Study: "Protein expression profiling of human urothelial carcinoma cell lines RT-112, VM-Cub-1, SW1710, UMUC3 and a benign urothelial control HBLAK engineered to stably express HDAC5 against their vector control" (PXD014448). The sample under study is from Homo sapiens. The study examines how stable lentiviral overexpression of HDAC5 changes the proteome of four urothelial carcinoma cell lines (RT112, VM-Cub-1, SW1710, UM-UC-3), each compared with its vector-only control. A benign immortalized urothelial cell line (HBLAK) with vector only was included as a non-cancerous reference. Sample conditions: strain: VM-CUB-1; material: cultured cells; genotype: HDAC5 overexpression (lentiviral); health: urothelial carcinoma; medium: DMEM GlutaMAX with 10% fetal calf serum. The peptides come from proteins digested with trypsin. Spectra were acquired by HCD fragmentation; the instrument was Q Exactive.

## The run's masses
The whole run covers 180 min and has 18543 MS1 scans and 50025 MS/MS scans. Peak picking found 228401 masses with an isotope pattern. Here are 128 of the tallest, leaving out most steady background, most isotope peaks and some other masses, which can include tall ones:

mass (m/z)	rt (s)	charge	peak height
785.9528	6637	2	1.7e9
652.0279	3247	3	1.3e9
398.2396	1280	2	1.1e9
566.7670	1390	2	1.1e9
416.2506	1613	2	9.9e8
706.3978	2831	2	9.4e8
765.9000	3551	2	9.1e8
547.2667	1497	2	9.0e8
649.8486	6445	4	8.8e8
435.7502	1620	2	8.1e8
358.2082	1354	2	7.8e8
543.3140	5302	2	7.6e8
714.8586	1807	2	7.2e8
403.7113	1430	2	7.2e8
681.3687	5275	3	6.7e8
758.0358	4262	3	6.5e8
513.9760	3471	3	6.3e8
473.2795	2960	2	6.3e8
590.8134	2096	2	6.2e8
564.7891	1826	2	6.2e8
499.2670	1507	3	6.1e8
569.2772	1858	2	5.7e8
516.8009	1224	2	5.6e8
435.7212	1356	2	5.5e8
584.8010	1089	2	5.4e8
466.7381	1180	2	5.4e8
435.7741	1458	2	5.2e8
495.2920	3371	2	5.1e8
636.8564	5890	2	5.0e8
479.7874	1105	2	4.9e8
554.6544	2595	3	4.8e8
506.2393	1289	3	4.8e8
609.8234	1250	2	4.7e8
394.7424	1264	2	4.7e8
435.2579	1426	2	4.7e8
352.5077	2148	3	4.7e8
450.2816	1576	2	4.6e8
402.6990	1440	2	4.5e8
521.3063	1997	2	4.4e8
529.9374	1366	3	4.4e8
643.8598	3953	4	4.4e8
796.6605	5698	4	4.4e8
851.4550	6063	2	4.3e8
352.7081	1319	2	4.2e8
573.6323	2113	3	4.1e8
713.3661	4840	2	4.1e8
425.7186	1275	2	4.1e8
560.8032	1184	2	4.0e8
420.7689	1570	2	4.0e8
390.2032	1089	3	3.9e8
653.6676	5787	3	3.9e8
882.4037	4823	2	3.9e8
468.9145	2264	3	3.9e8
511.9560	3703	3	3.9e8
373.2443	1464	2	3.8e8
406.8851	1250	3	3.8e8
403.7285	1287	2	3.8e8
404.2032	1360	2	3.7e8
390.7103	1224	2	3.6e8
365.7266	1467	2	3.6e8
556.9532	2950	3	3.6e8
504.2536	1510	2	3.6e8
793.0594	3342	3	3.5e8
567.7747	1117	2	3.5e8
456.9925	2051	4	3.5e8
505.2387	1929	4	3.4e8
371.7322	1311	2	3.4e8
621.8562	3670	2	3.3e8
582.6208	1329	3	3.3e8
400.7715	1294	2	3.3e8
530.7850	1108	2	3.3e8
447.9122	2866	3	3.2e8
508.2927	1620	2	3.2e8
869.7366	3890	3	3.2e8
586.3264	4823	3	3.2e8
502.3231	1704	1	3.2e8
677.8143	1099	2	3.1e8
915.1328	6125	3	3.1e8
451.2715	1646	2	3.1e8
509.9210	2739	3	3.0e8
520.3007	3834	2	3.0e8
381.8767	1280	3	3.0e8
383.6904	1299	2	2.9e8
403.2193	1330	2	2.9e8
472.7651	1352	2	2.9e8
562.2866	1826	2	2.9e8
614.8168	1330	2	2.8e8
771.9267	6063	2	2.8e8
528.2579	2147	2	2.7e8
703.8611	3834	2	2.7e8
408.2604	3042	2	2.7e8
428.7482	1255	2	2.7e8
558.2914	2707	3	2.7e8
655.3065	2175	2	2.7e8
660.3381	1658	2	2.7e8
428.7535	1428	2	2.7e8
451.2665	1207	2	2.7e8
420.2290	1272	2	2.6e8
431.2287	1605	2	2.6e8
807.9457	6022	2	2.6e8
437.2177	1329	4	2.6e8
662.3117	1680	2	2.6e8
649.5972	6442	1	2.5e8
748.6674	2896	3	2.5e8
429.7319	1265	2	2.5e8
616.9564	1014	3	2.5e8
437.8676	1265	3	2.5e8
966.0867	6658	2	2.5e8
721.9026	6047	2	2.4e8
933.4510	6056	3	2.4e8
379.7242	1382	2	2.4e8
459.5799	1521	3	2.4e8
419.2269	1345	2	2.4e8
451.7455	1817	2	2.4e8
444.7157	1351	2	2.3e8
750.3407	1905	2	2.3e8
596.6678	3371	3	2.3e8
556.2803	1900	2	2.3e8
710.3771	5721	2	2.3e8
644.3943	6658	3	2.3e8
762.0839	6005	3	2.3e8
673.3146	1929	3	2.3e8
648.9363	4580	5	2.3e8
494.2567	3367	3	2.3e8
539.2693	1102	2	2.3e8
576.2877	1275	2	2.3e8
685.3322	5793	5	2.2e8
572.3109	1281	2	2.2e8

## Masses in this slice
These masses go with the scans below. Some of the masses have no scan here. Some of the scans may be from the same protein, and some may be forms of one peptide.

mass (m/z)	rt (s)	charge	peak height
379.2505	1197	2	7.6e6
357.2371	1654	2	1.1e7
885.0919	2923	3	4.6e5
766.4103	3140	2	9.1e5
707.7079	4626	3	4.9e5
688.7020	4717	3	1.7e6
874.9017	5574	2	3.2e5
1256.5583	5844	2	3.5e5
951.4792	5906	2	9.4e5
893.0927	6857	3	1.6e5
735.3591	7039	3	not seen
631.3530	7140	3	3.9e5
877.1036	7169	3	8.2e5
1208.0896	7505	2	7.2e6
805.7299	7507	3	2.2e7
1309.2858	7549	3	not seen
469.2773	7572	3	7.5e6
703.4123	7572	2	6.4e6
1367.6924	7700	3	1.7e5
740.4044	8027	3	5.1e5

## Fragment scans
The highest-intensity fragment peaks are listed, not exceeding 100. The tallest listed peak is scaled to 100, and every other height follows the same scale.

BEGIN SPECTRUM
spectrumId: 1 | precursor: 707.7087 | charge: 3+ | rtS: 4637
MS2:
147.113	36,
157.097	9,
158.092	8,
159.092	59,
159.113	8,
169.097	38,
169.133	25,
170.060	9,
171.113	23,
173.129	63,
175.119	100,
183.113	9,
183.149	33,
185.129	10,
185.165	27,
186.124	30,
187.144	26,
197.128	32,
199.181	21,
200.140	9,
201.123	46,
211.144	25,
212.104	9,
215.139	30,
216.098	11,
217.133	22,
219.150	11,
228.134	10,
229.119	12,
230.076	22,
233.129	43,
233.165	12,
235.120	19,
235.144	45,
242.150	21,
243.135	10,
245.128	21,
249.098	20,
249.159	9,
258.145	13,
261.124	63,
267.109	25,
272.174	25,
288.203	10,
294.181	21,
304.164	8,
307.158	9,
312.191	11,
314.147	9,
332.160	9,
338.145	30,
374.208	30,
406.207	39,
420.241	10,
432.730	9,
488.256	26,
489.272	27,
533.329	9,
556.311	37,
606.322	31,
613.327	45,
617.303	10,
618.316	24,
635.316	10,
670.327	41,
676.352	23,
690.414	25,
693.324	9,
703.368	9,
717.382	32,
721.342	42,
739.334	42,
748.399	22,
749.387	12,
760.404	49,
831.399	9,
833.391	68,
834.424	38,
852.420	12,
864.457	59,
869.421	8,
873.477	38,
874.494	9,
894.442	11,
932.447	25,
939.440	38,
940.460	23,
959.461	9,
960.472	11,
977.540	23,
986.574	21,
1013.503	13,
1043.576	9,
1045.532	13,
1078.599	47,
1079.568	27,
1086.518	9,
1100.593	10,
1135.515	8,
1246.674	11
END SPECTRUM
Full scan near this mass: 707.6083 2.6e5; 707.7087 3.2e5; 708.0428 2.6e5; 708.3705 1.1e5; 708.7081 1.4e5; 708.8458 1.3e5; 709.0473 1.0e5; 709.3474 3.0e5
Fragment annotation: 158.09 is y1-17; 175.12 is y1; 304.16 is y2; 307.16 is b5^2+; 432.73 is y6^2+; 489.27 is y3; 618.32 is y4; 670.33 is b6; 717.38 is y5; 833.39 is b7; 864.46 is y6; 977.54 is y7; 1078.60 is y8
Likeliest peptide: HSQFIGYPITLFVEK(cam)ER
Posterior probability: 65%
Also possible: HSQFIGYPITLFVE(cam)KER (prob. 5%); another sequence or form (prob. 30%)
The fragments leave the site open.

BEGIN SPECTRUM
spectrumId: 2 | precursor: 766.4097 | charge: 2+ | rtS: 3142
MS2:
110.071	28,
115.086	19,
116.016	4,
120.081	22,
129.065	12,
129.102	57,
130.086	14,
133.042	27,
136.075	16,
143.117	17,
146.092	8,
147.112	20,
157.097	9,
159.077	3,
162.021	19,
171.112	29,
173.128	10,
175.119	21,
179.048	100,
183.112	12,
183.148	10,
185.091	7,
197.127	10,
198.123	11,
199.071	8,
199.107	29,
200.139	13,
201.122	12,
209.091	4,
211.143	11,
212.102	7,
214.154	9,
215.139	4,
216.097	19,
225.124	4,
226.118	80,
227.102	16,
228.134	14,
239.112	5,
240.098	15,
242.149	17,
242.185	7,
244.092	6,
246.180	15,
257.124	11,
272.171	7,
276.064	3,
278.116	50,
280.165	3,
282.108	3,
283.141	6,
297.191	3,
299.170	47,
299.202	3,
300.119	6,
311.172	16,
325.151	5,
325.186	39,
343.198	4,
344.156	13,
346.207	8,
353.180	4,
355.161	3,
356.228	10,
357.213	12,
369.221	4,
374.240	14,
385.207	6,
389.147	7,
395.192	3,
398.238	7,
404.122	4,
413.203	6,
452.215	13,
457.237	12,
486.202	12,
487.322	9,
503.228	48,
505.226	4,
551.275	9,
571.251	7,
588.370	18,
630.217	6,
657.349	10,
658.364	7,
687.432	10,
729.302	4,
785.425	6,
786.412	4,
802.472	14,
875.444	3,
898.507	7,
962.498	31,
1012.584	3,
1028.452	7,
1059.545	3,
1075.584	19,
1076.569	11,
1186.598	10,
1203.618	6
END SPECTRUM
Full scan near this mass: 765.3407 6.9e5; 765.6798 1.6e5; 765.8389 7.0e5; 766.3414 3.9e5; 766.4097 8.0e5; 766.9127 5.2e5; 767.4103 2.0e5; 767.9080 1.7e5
Fragment annotation: 129.10 is y1-18; 130.09 is y1-17; 133.04 is imm(C(cam)); 147.11 is y1; 173.13 is a2; 183.11 is b2-18; 201.12 is b2; 246.18 is y2; 311.17 is b3-18; 325.19 is internal TLQ-18; 343.20 is internal TLQ; 344.16 is internal SQQ; 356.23 is y3-18; 357.21 is y3-17; 374.24 is y3; 389.15 is internal LC(cam)D; 457.24 is b4; 487.32 is y4; 588.37 is y5; 657.35 is y11-18^2+; 687.43 is y6; 785.43 is y7-17; 802.47 is y7; 962.50 is y8; 1028.45 is b9-17; 1075.58 is y9; 1186.60 is y10-17; 1203.62 is y10
Likeliest peptide: LSQQLC(cam)DVTLQVK
Posterior probability: 99%

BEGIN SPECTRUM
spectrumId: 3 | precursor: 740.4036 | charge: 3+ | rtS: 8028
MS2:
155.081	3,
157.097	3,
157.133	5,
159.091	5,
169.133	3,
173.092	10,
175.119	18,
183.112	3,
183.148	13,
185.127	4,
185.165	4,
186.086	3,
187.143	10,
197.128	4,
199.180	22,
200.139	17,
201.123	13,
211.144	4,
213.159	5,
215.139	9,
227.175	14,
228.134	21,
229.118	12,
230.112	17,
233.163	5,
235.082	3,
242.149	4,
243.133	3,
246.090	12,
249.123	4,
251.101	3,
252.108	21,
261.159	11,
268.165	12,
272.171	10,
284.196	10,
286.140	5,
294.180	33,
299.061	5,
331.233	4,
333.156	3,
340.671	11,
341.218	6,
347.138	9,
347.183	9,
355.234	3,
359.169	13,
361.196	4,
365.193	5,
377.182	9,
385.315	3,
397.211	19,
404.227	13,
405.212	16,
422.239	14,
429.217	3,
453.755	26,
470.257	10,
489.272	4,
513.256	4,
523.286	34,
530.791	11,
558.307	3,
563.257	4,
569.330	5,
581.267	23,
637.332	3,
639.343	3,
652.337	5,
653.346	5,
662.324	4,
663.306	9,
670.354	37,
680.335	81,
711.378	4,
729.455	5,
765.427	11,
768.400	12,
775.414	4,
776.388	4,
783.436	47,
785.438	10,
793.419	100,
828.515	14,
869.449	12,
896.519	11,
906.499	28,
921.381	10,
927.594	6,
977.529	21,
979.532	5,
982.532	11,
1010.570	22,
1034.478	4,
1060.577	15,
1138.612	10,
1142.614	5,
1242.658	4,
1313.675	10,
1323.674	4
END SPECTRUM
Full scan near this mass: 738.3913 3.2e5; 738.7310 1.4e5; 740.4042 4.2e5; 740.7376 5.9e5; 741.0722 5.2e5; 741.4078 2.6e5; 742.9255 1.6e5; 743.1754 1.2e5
Fragment annotation: 155.08 is internal AT-18; 157.13 is internal LA-28; 173.09 is internal AT; 183.11 is internal LS-18; 185.13 is internal LA; 185.17 is internal VL-28; 199.18 is internal LL-28; 200.14 is internal NL-28; 201.12 is internal LS; 213.16 is internal VL; 227.18 is internal LL; 228.13 is internal NL; 229.12 is internal EV; 230.11 is internal TQ; 233.16 is internal LF-28; 235.08 is b2-17; 246.09 is internal MN; 249.12 is internal FT; 252.11 is b2; 261.16 is internal LF; 294.18 is y2; 340.67 is b6^2+; 341.22 is internal NIL; 347.14 is internal TMN; 347.18 is b3-18; 359.17 is internal FTQ-18; 365.19 is b3; 377.18 is internal FTQ; 397.21 is b7^2+; 404.23 is y3-18; 405.21 is y3-17; 422.24 is y3; 453.76 is b8^2+; 489.27 is b9^2+; 523.29 is y4; 530.79 is b10-18^2+; 563.26 is b5-18; 581.27 is b5; 652.34 is y5-18; 662.32 is b6-18; 663.31 is b6-17; 670.35 is y5; 680.34 is b6; 765.43 is y6-18; 775.41 is b14^2+; 776.39 is b7-17; 783.44 is y6; 793.42 is b7; 896.52 is y7; 906.50 is b8; 977.53 is b9; 1010.57 is y8; 1060.58 is b10-18; 1242.66 is y10; 1313.68 is y11; 1323.67 is b12
Likeliest peptide: HNLSEVLLATMNILFTQFK
Posterior probability: 99%

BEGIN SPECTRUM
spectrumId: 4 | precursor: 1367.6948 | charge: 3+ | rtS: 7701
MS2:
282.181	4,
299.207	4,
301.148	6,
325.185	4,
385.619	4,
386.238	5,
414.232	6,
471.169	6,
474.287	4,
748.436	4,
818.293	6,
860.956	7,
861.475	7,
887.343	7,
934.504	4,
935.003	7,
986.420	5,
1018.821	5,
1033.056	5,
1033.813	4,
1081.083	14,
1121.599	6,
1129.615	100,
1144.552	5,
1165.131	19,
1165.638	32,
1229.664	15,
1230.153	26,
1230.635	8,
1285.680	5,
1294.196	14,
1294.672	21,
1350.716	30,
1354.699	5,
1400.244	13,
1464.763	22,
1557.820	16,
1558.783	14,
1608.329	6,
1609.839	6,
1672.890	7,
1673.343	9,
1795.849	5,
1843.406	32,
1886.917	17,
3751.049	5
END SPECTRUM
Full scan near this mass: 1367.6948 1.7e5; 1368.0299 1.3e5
Fragment annotation: 325.19 is internal PGGL; 386.24 is a5; 414.23 is b5; 471.17 is internal PEDE; 474.29 is y3; 860.96 is y15^2+; 934.50 is y16^2+; 935.00 is y16^2+ 13C; 1081.08 is y19^2+; 1129.62 is y20^2+; 1165.13 is y21^2+; 1165.64 is y21^2+ 13C; 1229.66 is y22^2+; 1285.68 is y23-17^2+; 1294.20 is y23^2+; 1350.72 is y24^2+; 1354.70 is y12; 1400.24 is y25^2+; 1464.76 is y26^2+; 1557.82 is y27^2+; 1608.33 is y28^2+; 1672.89 is y29^2+; 1843.41 is y32^2+; 1886.92 is y33^2+
Likeliest peptide: AAALSPEDETWEVLEEAPPPVFPLRPGGLPGLC(cam)EWLR picked at isotope +2
Posterior probability: 90%

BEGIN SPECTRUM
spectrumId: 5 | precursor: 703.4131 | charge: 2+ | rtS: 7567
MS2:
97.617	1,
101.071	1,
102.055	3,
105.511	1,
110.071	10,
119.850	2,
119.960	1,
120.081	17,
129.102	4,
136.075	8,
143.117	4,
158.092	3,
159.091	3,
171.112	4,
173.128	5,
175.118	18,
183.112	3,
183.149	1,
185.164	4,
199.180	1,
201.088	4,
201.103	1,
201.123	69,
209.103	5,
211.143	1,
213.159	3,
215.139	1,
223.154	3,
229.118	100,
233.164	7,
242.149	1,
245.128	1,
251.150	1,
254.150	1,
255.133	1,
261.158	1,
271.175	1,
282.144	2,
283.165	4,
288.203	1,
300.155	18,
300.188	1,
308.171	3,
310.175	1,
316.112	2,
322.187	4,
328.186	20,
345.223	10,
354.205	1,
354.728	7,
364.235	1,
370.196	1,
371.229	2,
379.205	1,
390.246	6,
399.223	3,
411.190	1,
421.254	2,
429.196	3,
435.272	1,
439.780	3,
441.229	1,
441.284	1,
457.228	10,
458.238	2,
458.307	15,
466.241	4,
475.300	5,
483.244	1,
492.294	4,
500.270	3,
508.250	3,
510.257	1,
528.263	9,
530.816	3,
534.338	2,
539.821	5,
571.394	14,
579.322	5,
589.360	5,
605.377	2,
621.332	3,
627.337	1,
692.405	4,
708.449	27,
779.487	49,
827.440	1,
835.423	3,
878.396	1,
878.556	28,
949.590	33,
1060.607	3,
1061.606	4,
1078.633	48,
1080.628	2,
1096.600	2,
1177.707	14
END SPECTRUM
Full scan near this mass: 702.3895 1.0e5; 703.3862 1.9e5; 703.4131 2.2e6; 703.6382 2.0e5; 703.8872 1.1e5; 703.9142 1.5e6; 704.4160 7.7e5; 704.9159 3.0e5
Fragment annotation: 102.06 is imm(E); 110.07 is imm(H); 143.12 is internal AV-28; 158.09 is y1-17; 171.11 is internal AV; 175.12 is y1; 185.16 is internal LV-28; 201.09 is internal EA; 201.12 is a2; 209.10 is internal AH; 213.16 is internal LV; 223.15 is internal HI-28; 229.12 is b2; 242.15 is internal AVA; 251.15 is internal HI; 271.18 is y2-17; 282.14 is internal VEA-18; 288.20 is y2; 300.16 is internal VEA; 300.19 is a3; 308.17 is internal VAH; 310.18 is b3-18; 322.19 is internal AHI; 328.19 is b3; 345.22 is y3; 354.73 is y6^2+; 364.24 is internal HIL; 379.21 is internal AVAH; 390.25 is y7^2+; 399.22 is internal VEAV; 421.25 is internal VAHI; 435.27 is internal AHIL; 439.78 is y8^2+; 441.28 is y4-17; 457.23 is b4; 458.31 is y4; 475.30 is y9^2+; 500.27 is a5; 510.26 is b5-18; 528.26 is b5; 530.82 is y10-18^2+; 539.82 is y10^2+; 571.39 is y5; 589.36 is y11^2+; 627.34 is b6; 708.45 is y6; 779.49 is y7; 835.42 is b8; 878.56 is y8; 949.59 is y9; 1061.61 is b10; 1078.63 is y10; 1177.71 is y11
Likeliest peptide: DLVEAVAHILGIR
Posterior probability: 99%

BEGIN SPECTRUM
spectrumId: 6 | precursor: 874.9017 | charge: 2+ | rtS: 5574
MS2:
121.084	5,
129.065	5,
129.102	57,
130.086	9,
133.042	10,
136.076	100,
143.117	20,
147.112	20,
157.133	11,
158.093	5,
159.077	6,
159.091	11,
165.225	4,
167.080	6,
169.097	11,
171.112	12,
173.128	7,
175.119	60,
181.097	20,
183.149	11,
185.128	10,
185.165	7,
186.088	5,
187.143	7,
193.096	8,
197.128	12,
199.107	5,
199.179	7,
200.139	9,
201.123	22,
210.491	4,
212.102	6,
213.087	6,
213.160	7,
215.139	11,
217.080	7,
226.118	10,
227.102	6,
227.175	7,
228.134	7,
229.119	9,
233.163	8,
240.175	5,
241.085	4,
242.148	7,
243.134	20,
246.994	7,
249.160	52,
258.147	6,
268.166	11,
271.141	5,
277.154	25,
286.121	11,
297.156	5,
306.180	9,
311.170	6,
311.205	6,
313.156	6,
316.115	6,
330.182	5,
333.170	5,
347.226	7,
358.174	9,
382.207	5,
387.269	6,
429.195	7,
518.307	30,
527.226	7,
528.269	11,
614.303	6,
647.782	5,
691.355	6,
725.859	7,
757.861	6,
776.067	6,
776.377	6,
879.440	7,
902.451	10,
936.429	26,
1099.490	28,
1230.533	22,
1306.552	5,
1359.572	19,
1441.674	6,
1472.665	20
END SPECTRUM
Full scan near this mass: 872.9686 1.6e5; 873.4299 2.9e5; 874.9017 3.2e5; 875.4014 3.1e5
Fragment annotation: 133.04 is imm(C(cam)); 136.08 is imm(Y); 158.09 is y1-17; 175.12 is y1; 249.16 is a2; 277.15 is b2; 518.31 is y4; 936.43 is y7; 1099.49 is y8; 1230.53 is y9; 1359.57 is y10; 1472.67 is y11
Likeliest peptide: YILEMYC(cam)EEPFVR
Posterior probability: 99%

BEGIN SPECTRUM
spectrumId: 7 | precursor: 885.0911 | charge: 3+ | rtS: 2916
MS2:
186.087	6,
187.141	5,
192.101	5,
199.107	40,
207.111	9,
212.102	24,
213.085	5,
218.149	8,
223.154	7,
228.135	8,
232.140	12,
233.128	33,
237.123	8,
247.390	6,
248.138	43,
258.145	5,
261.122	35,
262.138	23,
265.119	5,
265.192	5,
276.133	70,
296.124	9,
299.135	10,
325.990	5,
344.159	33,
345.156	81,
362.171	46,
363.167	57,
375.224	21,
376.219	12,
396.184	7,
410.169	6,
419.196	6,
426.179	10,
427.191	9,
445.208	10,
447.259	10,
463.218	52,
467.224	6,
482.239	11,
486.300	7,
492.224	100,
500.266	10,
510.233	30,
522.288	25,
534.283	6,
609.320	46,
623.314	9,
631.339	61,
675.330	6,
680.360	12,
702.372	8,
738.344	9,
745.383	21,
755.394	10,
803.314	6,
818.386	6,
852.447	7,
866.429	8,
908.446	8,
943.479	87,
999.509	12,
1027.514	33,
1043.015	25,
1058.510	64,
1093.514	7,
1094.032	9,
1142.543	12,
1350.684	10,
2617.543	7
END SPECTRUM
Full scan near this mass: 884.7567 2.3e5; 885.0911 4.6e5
Fragment annotation: 262.14 is y2; 492.22 is b4; 702.37 is y6; 943.48 is y17^2+; 1027.51 is y9
Likeliest peptide: M(ox)STRNC(cam)QGMDSVIKPLDTIPEDK picked at isotope +2
Posterior probability: 15%
Also possible: SGGSTTSQSPLLETC(cam)VPDRGREYR (prob. 10%); MSTRNC(cam)QGM(ox)DSVIKPLDTIPEDK picked at isotope +2 (prob. 5%); another sequence or form (prob. 70%)

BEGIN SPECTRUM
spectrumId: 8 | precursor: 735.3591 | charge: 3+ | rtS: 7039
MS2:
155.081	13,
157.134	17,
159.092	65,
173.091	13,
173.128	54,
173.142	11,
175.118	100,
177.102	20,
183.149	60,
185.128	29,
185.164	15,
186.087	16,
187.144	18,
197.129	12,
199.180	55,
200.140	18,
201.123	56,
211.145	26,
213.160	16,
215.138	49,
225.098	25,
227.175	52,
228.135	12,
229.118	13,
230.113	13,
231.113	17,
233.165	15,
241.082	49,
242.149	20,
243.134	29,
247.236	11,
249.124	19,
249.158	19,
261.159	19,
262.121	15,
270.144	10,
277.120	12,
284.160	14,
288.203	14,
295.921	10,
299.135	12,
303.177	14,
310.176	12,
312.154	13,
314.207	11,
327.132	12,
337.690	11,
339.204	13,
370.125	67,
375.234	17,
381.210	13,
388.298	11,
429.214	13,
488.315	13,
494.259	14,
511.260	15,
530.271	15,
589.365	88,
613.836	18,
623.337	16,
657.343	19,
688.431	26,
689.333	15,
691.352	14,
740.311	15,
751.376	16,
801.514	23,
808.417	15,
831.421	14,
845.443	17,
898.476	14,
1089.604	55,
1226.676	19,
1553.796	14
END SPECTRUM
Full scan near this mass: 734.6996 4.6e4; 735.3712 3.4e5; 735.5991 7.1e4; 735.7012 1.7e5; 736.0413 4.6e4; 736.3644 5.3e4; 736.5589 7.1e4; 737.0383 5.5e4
Fragment annotation: 175.12 is y1; 241.08 is b2; 314.21 is internal LVT; 370.13 is b3; 375.23 is y3; 488.32 is y4; 589.37 is y5; 613.84 is y10^2+; 657.34 is y11^2+; 688.43 is y6; 801.51 is y7; 1089.60 is y9; 1226.68 is y10
Likeliest peptide: (pyro)-QEEFFNLSHC(cam)QLVTLISR
Posterior probability: 90%

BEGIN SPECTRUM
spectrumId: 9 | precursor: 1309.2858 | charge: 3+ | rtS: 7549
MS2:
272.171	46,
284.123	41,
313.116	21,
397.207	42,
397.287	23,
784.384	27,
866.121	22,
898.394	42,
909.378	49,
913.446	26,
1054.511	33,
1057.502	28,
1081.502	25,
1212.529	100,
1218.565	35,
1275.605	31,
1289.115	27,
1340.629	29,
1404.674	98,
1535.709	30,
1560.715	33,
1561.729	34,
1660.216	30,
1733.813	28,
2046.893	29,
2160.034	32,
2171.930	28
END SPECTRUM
Fragment annotation: 272.17 is y2; 284.12 is b3; 397.21 is internal PGEL; 909.38 is y7; 1212.53 is y10; 1340.63 is y11; 1404.67 is y23^2+; 1535.71 is y25^2+; 1560.72 is y13; 1561.73 is y13 13C; 1733.81 is y29^2+; 2046.89 is y17; 2160.03 is y18
Likeliest peptide: GEPSSPGELN(deam)FPYLFQLLEDEGYKGFVGC(cam)EYQPR picked at isotope +2
Posterior probability: 70%
Also possible: GEPSSPGELNFPYLFQLLEDEGYKGFVGC(cam)EYQPR picked at isotope +3 (prob. 15%); another sequence or form (prob. 15%)
The 1 Da shift has two readings: isotope or deamidation.

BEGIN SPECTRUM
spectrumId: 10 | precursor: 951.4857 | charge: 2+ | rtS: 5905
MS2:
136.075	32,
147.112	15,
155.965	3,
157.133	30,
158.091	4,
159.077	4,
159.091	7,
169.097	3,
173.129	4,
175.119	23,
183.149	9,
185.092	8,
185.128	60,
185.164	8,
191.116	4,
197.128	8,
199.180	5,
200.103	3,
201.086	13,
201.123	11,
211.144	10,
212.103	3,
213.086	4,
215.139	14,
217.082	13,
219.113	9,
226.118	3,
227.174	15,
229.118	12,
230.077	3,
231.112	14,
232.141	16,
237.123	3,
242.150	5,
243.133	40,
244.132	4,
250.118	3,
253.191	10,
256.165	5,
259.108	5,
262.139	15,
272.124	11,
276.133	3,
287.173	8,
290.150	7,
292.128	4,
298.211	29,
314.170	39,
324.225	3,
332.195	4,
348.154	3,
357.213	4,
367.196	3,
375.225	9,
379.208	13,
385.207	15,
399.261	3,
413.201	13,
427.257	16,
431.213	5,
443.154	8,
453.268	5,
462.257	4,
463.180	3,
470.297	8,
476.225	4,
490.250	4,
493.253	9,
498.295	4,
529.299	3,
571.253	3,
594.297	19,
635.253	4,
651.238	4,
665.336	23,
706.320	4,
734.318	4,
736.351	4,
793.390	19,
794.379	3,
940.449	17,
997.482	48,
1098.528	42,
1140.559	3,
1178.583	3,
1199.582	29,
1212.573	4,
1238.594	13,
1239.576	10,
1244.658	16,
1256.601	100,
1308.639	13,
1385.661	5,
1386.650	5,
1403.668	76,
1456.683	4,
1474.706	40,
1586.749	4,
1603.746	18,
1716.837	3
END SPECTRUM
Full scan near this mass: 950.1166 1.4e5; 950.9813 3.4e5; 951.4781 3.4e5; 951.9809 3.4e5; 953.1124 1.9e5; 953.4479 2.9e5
Fragment annotation: nothing assigned
Likeliest peptide: no reliable match

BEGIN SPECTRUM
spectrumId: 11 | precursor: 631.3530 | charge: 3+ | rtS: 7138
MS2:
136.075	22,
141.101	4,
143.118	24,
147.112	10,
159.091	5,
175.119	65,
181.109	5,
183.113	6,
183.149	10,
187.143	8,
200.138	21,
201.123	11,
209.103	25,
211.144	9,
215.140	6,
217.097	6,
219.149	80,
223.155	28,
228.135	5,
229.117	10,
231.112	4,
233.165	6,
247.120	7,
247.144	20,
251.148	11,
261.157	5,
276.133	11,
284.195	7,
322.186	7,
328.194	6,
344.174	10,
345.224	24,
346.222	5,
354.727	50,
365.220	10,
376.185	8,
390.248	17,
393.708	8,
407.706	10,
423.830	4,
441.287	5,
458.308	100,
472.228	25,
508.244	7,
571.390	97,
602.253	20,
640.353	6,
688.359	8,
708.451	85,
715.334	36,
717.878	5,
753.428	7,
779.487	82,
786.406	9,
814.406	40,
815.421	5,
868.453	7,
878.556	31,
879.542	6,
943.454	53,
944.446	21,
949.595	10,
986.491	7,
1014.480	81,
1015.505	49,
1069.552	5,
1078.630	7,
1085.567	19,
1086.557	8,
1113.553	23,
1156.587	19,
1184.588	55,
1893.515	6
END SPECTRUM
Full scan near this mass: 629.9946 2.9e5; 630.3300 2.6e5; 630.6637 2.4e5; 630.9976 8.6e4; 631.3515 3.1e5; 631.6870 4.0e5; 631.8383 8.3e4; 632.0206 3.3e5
Relative to scan 5, the neutral mass is about 486.23 Da heavier. Recurring here: scan 5's y5, y6, y6^2+, y7, y7^2+, y8, y9 and y10. Shifted by that mass: that scan's b2 to 715.33 (b6 here), b3 to 814.41 (b7 here), b4 to 943.45 (b8 here), b5 to 1014.48 (b9 here), b6 to 1113.55 (b10 here).
Fragment annotation: 175.12 is y1; 181.11 is internal AH-28; 201.12 is internal DL-28; 209.10 is internal AH; 223.16 is internal HI-28; 229.12 is internal DL; 251.15 is internal HI; 284.20 is internal ILG; 322.19 is internal AHI; 328.19 is y3-17; 345.22 is y3; 354.73 is y6^2+; 390.25 is y7^2+; 407.71 is b7^2+; 441.29 is y4-17; 458.31 is y4; 472.23 is b8^2+; 571.39 is y5; 602.25 is b5; 708.45 is y6; 715.33 is b6; 779.49 is y7; 786.41 is a7; 814.41 is b7; 878.56 is y8; 943.45 is b8; 949.60 is y9; 986.49 is a9; 1014.48 is b9; 1078.63 is y10; 1113.55 is b10; 1156.59 is a11; 1184.59 is b11
Likeliest peptide: DSQRDLVEAVAHILGIR
Posterior probability: 99%

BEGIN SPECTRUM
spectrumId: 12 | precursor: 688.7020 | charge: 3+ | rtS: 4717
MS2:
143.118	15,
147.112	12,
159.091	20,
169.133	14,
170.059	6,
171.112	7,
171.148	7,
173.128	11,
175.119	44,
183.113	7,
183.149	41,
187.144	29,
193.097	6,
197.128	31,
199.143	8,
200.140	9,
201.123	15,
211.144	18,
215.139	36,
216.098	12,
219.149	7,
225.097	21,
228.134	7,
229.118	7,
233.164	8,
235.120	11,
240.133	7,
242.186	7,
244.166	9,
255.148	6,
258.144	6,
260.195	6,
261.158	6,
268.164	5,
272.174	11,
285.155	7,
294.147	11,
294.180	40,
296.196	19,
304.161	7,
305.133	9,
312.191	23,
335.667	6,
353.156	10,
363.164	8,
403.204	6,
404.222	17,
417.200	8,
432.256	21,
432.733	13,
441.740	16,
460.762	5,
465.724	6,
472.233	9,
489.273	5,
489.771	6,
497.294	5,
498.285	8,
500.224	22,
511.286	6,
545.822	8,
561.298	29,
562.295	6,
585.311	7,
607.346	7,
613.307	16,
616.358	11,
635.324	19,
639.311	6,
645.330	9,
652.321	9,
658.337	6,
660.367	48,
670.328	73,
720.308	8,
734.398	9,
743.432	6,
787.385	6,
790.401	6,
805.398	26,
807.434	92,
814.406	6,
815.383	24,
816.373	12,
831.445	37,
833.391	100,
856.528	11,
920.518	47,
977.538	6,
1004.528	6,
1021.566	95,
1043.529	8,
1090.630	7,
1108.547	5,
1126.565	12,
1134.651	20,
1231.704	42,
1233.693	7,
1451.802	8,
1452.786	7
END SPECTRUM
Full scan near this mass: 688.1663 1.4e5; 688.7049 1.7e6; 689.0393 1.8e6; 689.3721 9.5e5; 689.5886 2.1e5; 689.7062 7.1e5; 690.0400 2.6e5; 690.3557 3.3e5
Fragment annotation: 143.12 is internal IG-28; 171.11 is internal IG; 175.12 is y1; 183.15 is internal PI-28; 187.14 is internal IT-28; 197.13 is internal IT-18; 201.12 is internal VE-28; 211.14 is internal PI; 215.14 is internal IT; 216.10 is internal SQ; 225.10 is b2; 229.12 is internal VE; 233.16 is internal FI-28; 240.13 is internal EK-18; 258.14 is internal EK; 261.16 is internal FI; 294.18 is internal PIT-18; 304.16 is y2; 312.19 is internal PIT; 335.67 is b6^2+; 353.16 is b3; 363.16 is internal SQF; 404.22 is y6^2+; 417.20 is b7^2+; 432.26 is y3; 460.76 is y7^2+; 465.72 is b8^2+; 489.27 is internal LFVE; 500.22 is b4; 511.29 is y8^2+; 561.30 is y4; 585.31 is a5; 607.35 is y10-18^2+; 613.31 is b5; 616.36 is y10^2+; 652.32 is b6-18; 660.37 is y5; 670.33 is b6; 790.40 is y6-17; 805.40 is a7; 807.43 is y6; 815.38 is b7-18; 816.37 is b7-17; 833.39 is b7; 920.52 is y7; 1021.57 is y8; 1043.53 is b9; 1126.57 is b10-18; 1134.65 is y9; 1231.70 is y10
Likeliest peptide: HSQFIGYPITLFVEKER
Posterior probability: 99%

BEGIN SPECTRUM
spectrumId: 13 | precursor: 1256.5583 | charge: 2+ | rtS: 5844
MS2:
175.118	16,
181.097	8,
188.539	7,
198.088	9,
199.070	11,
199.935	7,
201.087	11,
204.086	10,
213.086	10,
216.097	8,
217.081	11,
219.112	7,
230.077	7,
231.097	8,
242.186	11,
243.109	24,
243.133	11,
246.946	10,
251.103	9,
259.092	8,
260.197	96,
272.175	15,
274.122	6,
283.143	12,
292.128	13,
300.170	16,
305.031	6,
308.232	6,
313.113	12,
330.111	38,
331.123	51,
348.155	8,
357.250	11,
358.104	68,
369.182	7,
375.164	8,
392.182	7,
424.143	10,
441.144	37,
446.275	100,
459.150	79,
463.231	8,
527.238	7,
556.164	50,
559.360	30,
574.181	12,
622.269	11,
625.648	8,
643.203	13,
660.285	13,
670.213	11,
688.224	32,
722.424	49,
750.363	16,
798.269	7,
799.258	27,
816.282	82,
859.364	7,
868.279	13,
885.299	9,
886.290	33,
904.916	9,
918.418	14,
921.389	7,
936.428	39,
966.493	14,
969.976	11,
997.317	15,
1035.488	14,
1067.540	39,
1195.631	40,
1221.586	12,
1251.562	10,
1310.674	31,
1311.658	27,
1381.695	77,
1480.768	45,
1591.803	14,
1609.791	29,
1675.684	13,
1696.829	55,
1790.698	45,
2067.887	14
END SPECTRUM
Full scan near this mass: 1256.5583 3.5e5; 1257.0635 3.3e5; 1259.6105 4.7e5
Fragment annotation: 198.09 is internal QS-18; 199.07 is internal TD-18; 213.09 is internal TE-18; 216.10 is internal QS; 217.08 is internal TD; 230.08 is internal DN; 231.10 is internal TE; 242.19 is y2-18; 243.11 is internal NQ; 260.20 is y2; 272.18 is internal LW-28; 300.17 is internal LW; 313.11 is internal TDN-18; 330.11 is a3; 331.12 is internal TDN; 358.10 is b3; 392.18 is internal DYL; 441.14 is b4-18; 446.28 is y3; 459.15 is b4; 463.23 is internal YLW; 556.16 is b5-18; 559.36 is y4; 574.18 is b5; 670.21 is b6-18; 688.22 is b6; 722.42 is y5; 798.27 is b7-18; 799.26 is b7-17; 816.28 is b7; 885.30 is b8-18; 886.29 is b8-17; 966.49 is y7; 969.98 is y16^2+; 1067.54 is y8; 1195.63 is y9; 1381.70 is y11; 1480.77 is y12; 1591.80 is y13-18; 1675.68 is b15; 1696.83 is y14; 1790.70 is b16
Likeliest peptide: C(pyrocam)DVTDNQSEVADKTEDYLWLK
Posterior probability: 70%
Also possible: another sequence or form (prob. 30%)

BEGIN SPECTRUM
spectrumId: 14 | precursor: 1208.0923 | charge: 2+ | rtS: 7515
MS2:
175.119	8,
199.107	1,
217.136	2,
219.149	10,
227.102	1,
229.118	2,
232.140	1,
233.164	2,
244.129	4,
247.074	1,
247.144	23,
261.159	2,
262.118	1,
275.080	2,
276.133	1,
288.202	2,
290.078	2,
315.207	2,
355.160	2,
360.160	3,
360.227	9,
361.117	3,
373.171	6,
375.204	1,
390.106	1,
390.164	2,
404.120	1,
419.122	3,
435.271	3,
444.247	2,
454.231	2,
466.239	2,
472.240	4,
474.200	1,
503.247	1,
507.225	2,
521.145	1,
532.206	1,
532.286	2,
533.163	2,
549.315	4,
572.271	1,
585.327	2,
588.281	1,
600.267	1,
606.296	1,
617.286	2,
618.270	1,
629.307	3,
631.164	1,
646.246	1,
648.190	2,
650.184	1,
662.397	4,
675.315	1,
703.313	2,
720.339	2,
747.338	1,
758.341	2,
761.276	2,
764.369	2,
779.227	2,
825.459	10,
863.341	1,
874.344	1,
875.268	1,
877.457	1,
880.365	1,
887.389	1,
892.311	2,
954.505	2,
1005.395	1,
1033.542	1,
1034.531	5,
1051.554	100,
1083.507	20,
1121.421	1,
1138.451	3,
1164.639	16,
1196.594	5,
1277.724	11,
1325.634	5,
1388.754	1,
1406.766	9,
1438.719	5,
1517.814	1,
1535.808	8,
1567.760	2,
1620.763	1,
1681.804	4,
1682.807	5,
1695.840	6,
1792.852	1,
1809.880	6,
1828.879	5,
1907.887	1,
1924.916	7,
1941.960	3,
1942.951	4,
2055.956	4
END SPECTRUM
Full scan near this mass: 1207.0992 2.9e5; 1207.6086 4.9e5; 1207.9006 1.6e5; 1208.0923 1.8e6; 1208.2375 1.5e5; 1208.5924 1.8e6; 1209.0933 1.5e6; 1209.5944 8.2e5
Fragment annotation: 175.12 is y1; 199.11 is internal PE-28; 219.15 is a2; 227.10 is internal PE; 233.16 is internal FI-28; 247.07 is internal MD; 247.14 is b2; 261.16 is internal FI; 262.12 is internal NF; 275.08 is internal NC(cam); 288.20 is y2; 290.08 is internal C(cam)E; 360.16 is internal IMD; 360.23 is b3; 361.12 is internal MDN; 375.20 is internal LNF; 390.11 is internal DNC(cam); 390.16 is internal PEY; 404.12 is internal NC(cam)E; 419.12 is internal C(cam)EE; 435.27 is y3; 474.20 is internal IMDN; 503.25 is internal IPEY; 507.23 is internal FIMD; 521.15 is internal MDNC(cam); 532.21 is internal C(cam)EEL; 532.29 is y4-17; 533.16 is internal NC(cam)EE; 549.32 is y4; 588.28 is b5-18; 606.30 is b5; 662.40 is y5; 703.31 is b6-17; 720.34 is b6; 825.46 is y6; 863.34 is b7-17; 880.37 is b7; 954.51 is y7; 1033.54 is y8-18; 1034.53 is y8-17; 1051.55 is y8; 1121.42 is b9-17; 1138.45 is b9; 1164.64 is y9; 1277.72 is y10; 1388.75 is y11-18; 1406.77 is y11; 1535.81 is y12; 1695.84 is y13; 1792.85 is y14-17; 1809.88 is y14; 1907.89 is y15-17; 1924.92 is y15; 2055.96 is y16
Likeliest peptide: VFIMDNC(cam)EELIPEYLNFIR
Posterior probability: 99%

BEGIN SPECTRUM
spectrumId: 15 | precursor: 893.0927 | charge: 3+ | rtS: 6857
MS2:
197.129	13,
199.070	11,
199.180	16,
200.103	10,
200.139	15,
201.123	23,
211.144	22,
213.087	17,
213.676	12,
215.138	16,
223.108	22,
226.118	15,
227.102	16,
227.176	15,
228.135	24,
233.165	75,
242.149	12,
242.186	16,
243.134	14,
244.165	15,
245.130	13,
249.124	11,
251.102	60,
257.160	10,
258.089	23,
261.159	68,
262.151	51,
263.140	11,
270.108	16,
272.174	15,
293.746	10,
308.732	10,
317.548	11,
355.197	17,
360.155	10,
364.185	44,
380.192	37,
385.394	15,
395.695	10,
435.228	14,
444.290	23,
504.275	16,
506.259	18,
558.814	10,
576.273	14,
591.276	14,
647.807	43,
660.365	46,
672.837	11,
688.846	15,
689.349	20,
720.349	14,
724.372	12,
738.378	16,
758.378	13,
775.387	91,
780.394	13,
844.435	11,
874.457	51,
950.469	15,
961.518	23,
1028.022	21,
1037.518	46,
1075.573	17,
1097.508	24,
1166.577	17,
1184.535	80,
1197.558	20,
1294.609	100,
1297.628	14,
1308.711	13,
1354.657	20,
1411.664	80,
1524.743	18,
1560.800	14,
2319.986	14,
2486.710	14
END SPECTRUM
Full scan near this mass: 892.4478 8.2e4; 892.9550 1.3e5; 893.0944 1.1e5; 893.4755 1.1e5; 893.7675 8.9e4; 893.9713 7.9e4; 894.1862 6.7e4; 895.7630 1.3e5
Fragment annotation: 223.11 is a2; 251.10 is b2; 257.16 is y2-17; 364.19 is b3; 435.23 is b4; 444.29 is y4; 647.81 is y11^2+; 660.37 is y6; 775.39 is y7; 874.46 is y8; 1037.52 is y9; 1197.56 is y10; 1294.61 is y11
Likeliest peptide: SYLAWIGFSAEGTPC(cam)YVDSEGIVR
Posterior probability: 90%

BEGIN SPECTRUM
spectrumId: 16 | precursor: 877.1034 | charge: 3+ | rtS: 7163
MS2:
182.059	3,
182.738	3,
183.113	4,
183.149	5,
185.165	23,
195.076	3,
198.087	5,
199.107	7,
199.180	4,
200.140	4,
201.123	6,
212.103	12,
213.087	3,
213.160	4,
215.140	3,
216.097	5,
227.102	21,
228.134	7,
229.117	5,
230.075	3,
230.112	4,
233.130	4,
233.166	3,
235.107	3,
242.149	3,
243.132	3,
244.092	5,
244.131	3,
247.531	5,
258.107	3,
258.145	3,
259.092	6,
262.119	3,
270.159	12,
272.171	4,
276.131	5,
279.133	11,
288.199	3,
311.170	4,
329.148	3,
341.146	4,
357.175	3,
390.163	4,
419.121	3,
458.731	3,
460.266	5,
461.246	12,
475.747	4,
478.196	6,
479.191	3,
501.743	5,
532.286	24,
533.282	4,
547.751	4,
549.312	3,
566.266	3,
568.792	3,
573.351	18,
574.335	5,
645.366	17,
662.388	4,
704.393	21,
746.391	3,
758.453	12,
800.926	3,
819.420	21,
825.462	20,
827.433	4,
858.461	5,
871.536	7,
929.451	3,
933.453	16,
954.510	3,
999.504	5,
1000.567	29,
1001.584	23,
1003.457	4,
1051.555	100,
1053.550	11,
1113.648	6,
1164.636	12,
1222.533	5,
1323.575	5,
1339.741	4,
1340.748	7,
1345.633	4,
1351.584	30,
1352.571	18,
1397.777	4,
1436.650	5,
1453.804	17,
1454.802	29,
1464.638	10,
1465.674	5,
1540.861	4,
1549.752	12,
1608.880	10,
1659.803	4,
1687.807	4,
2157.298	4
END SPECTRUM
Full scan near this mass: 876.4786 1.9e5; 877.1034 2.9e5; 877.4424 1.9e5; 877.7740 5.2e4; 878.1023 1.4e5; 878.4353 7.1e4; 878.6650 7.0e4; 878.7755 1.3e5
Fragment annotation: 288.20 is y2; 390.16 is internal PEY; 419.12 is internal C(cam)EE; 532.29 is y4-17; 547.75 is b8^2+; 549.31 is y4; 645.37 is y5-17; 662.39 is y5; 825.46 is y6; 954.51 is y7; 1051.56 is y8; 1164.64 is y9; 1352.57 is b10; 1465.67 is b11
Likeliest peptide: (ac)-RVFIM(ox)DNC(cam)EELIPEYLNFIR
Posterior probability: 35%
Also possible: another sequence or form (prob. 65%)

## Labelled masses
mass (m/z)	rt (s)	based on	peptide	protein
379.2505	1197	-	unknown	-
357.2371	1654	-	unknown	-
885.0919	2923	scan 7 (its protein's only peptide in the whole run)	M(ox)STRNC(cam)QGMDSVIKPLDTIPEDK picked at isotope +2 (only a guess)	CDK14, if the peptide is right (rests on one peptide)
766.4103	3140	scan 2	LSQQLC(cam)DVTLQVK	KEAP1
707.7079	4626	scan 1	HSQFIGYPITLFVEK(cam)ER (uncertain)	HSP90AA1, if the peptide is right
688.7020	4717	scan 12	HSQFIGYPITLFVEKER	HSP90AA1
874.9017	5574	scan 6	YILEMYC(cam)EEPFVR	PUS1
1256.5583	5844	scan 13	C(pyrocam)DVTDNQSEVADKTEDYLWLK (uncertain)	NUP93, if the peptide is right
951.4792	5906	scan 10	unknown	-
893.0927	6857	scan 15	SYLAWIGFSAEGTPC(cam)YVDSEGIVR	WDHD1
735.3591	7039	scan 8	(pyro)-QEEFFNLSHC(cam)QLVTLISR	KEAP1
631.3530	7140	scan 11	DSQRDLVEAVAHILGIR	FASN
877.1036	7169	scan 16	(ac)-RVFIM(ox)DNC(cam)EELIPEYLNFIR (only a guess)	HSP90AA1, if the peptide is right
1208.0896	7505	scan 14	VFIMDNC(cam)EELIPEYLNFIR	HSP90AA1
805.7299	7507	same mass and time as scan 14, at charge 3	VFIMDNC(cam)EELIPEYLNFIR	HSP90AA1
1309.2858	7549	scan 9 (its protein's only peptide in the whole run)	GEPSSPGELN(deam)FPYLFQLLEDEGYKGFVGC(cam)EYQPR picked at isotope +2 (uncertain)	HYI (rests on one peptide)
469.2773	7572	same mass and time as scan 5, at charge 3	DLVEAVAHILGIR	FASN
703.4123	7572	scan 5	DLVEAVAHILGIR	FASN
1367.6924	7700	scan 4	AAALSPEDETWEVLEEAPPPVFPLRPGGLPGLC(cam)EWLR picked at isotope +2	IRGQ
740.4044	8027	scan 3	HNLSEVLLATMNILFTQFK	NUP93

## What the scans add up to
- Scans 2 and 8: 2 peptides of Kelch-like ECH-associated protein 1 (KEAP1, Q14145). These scans cover residues 72-84 and 217-234 of its 624 residues.
- Scans 5 and 11: 2 peptides of Fatty acid synthase (FASN, P49327). These scans cover residues 2122-2138 of its 2511 residues.
- Scans 12 and 14: 2 peptides of Heat shock protein HSP 90-alpha (HSP90AA1, P07900). These scans cover residues 210-226 and 368-386 of its 732 residues. Scans 1 and 16 may belong here too.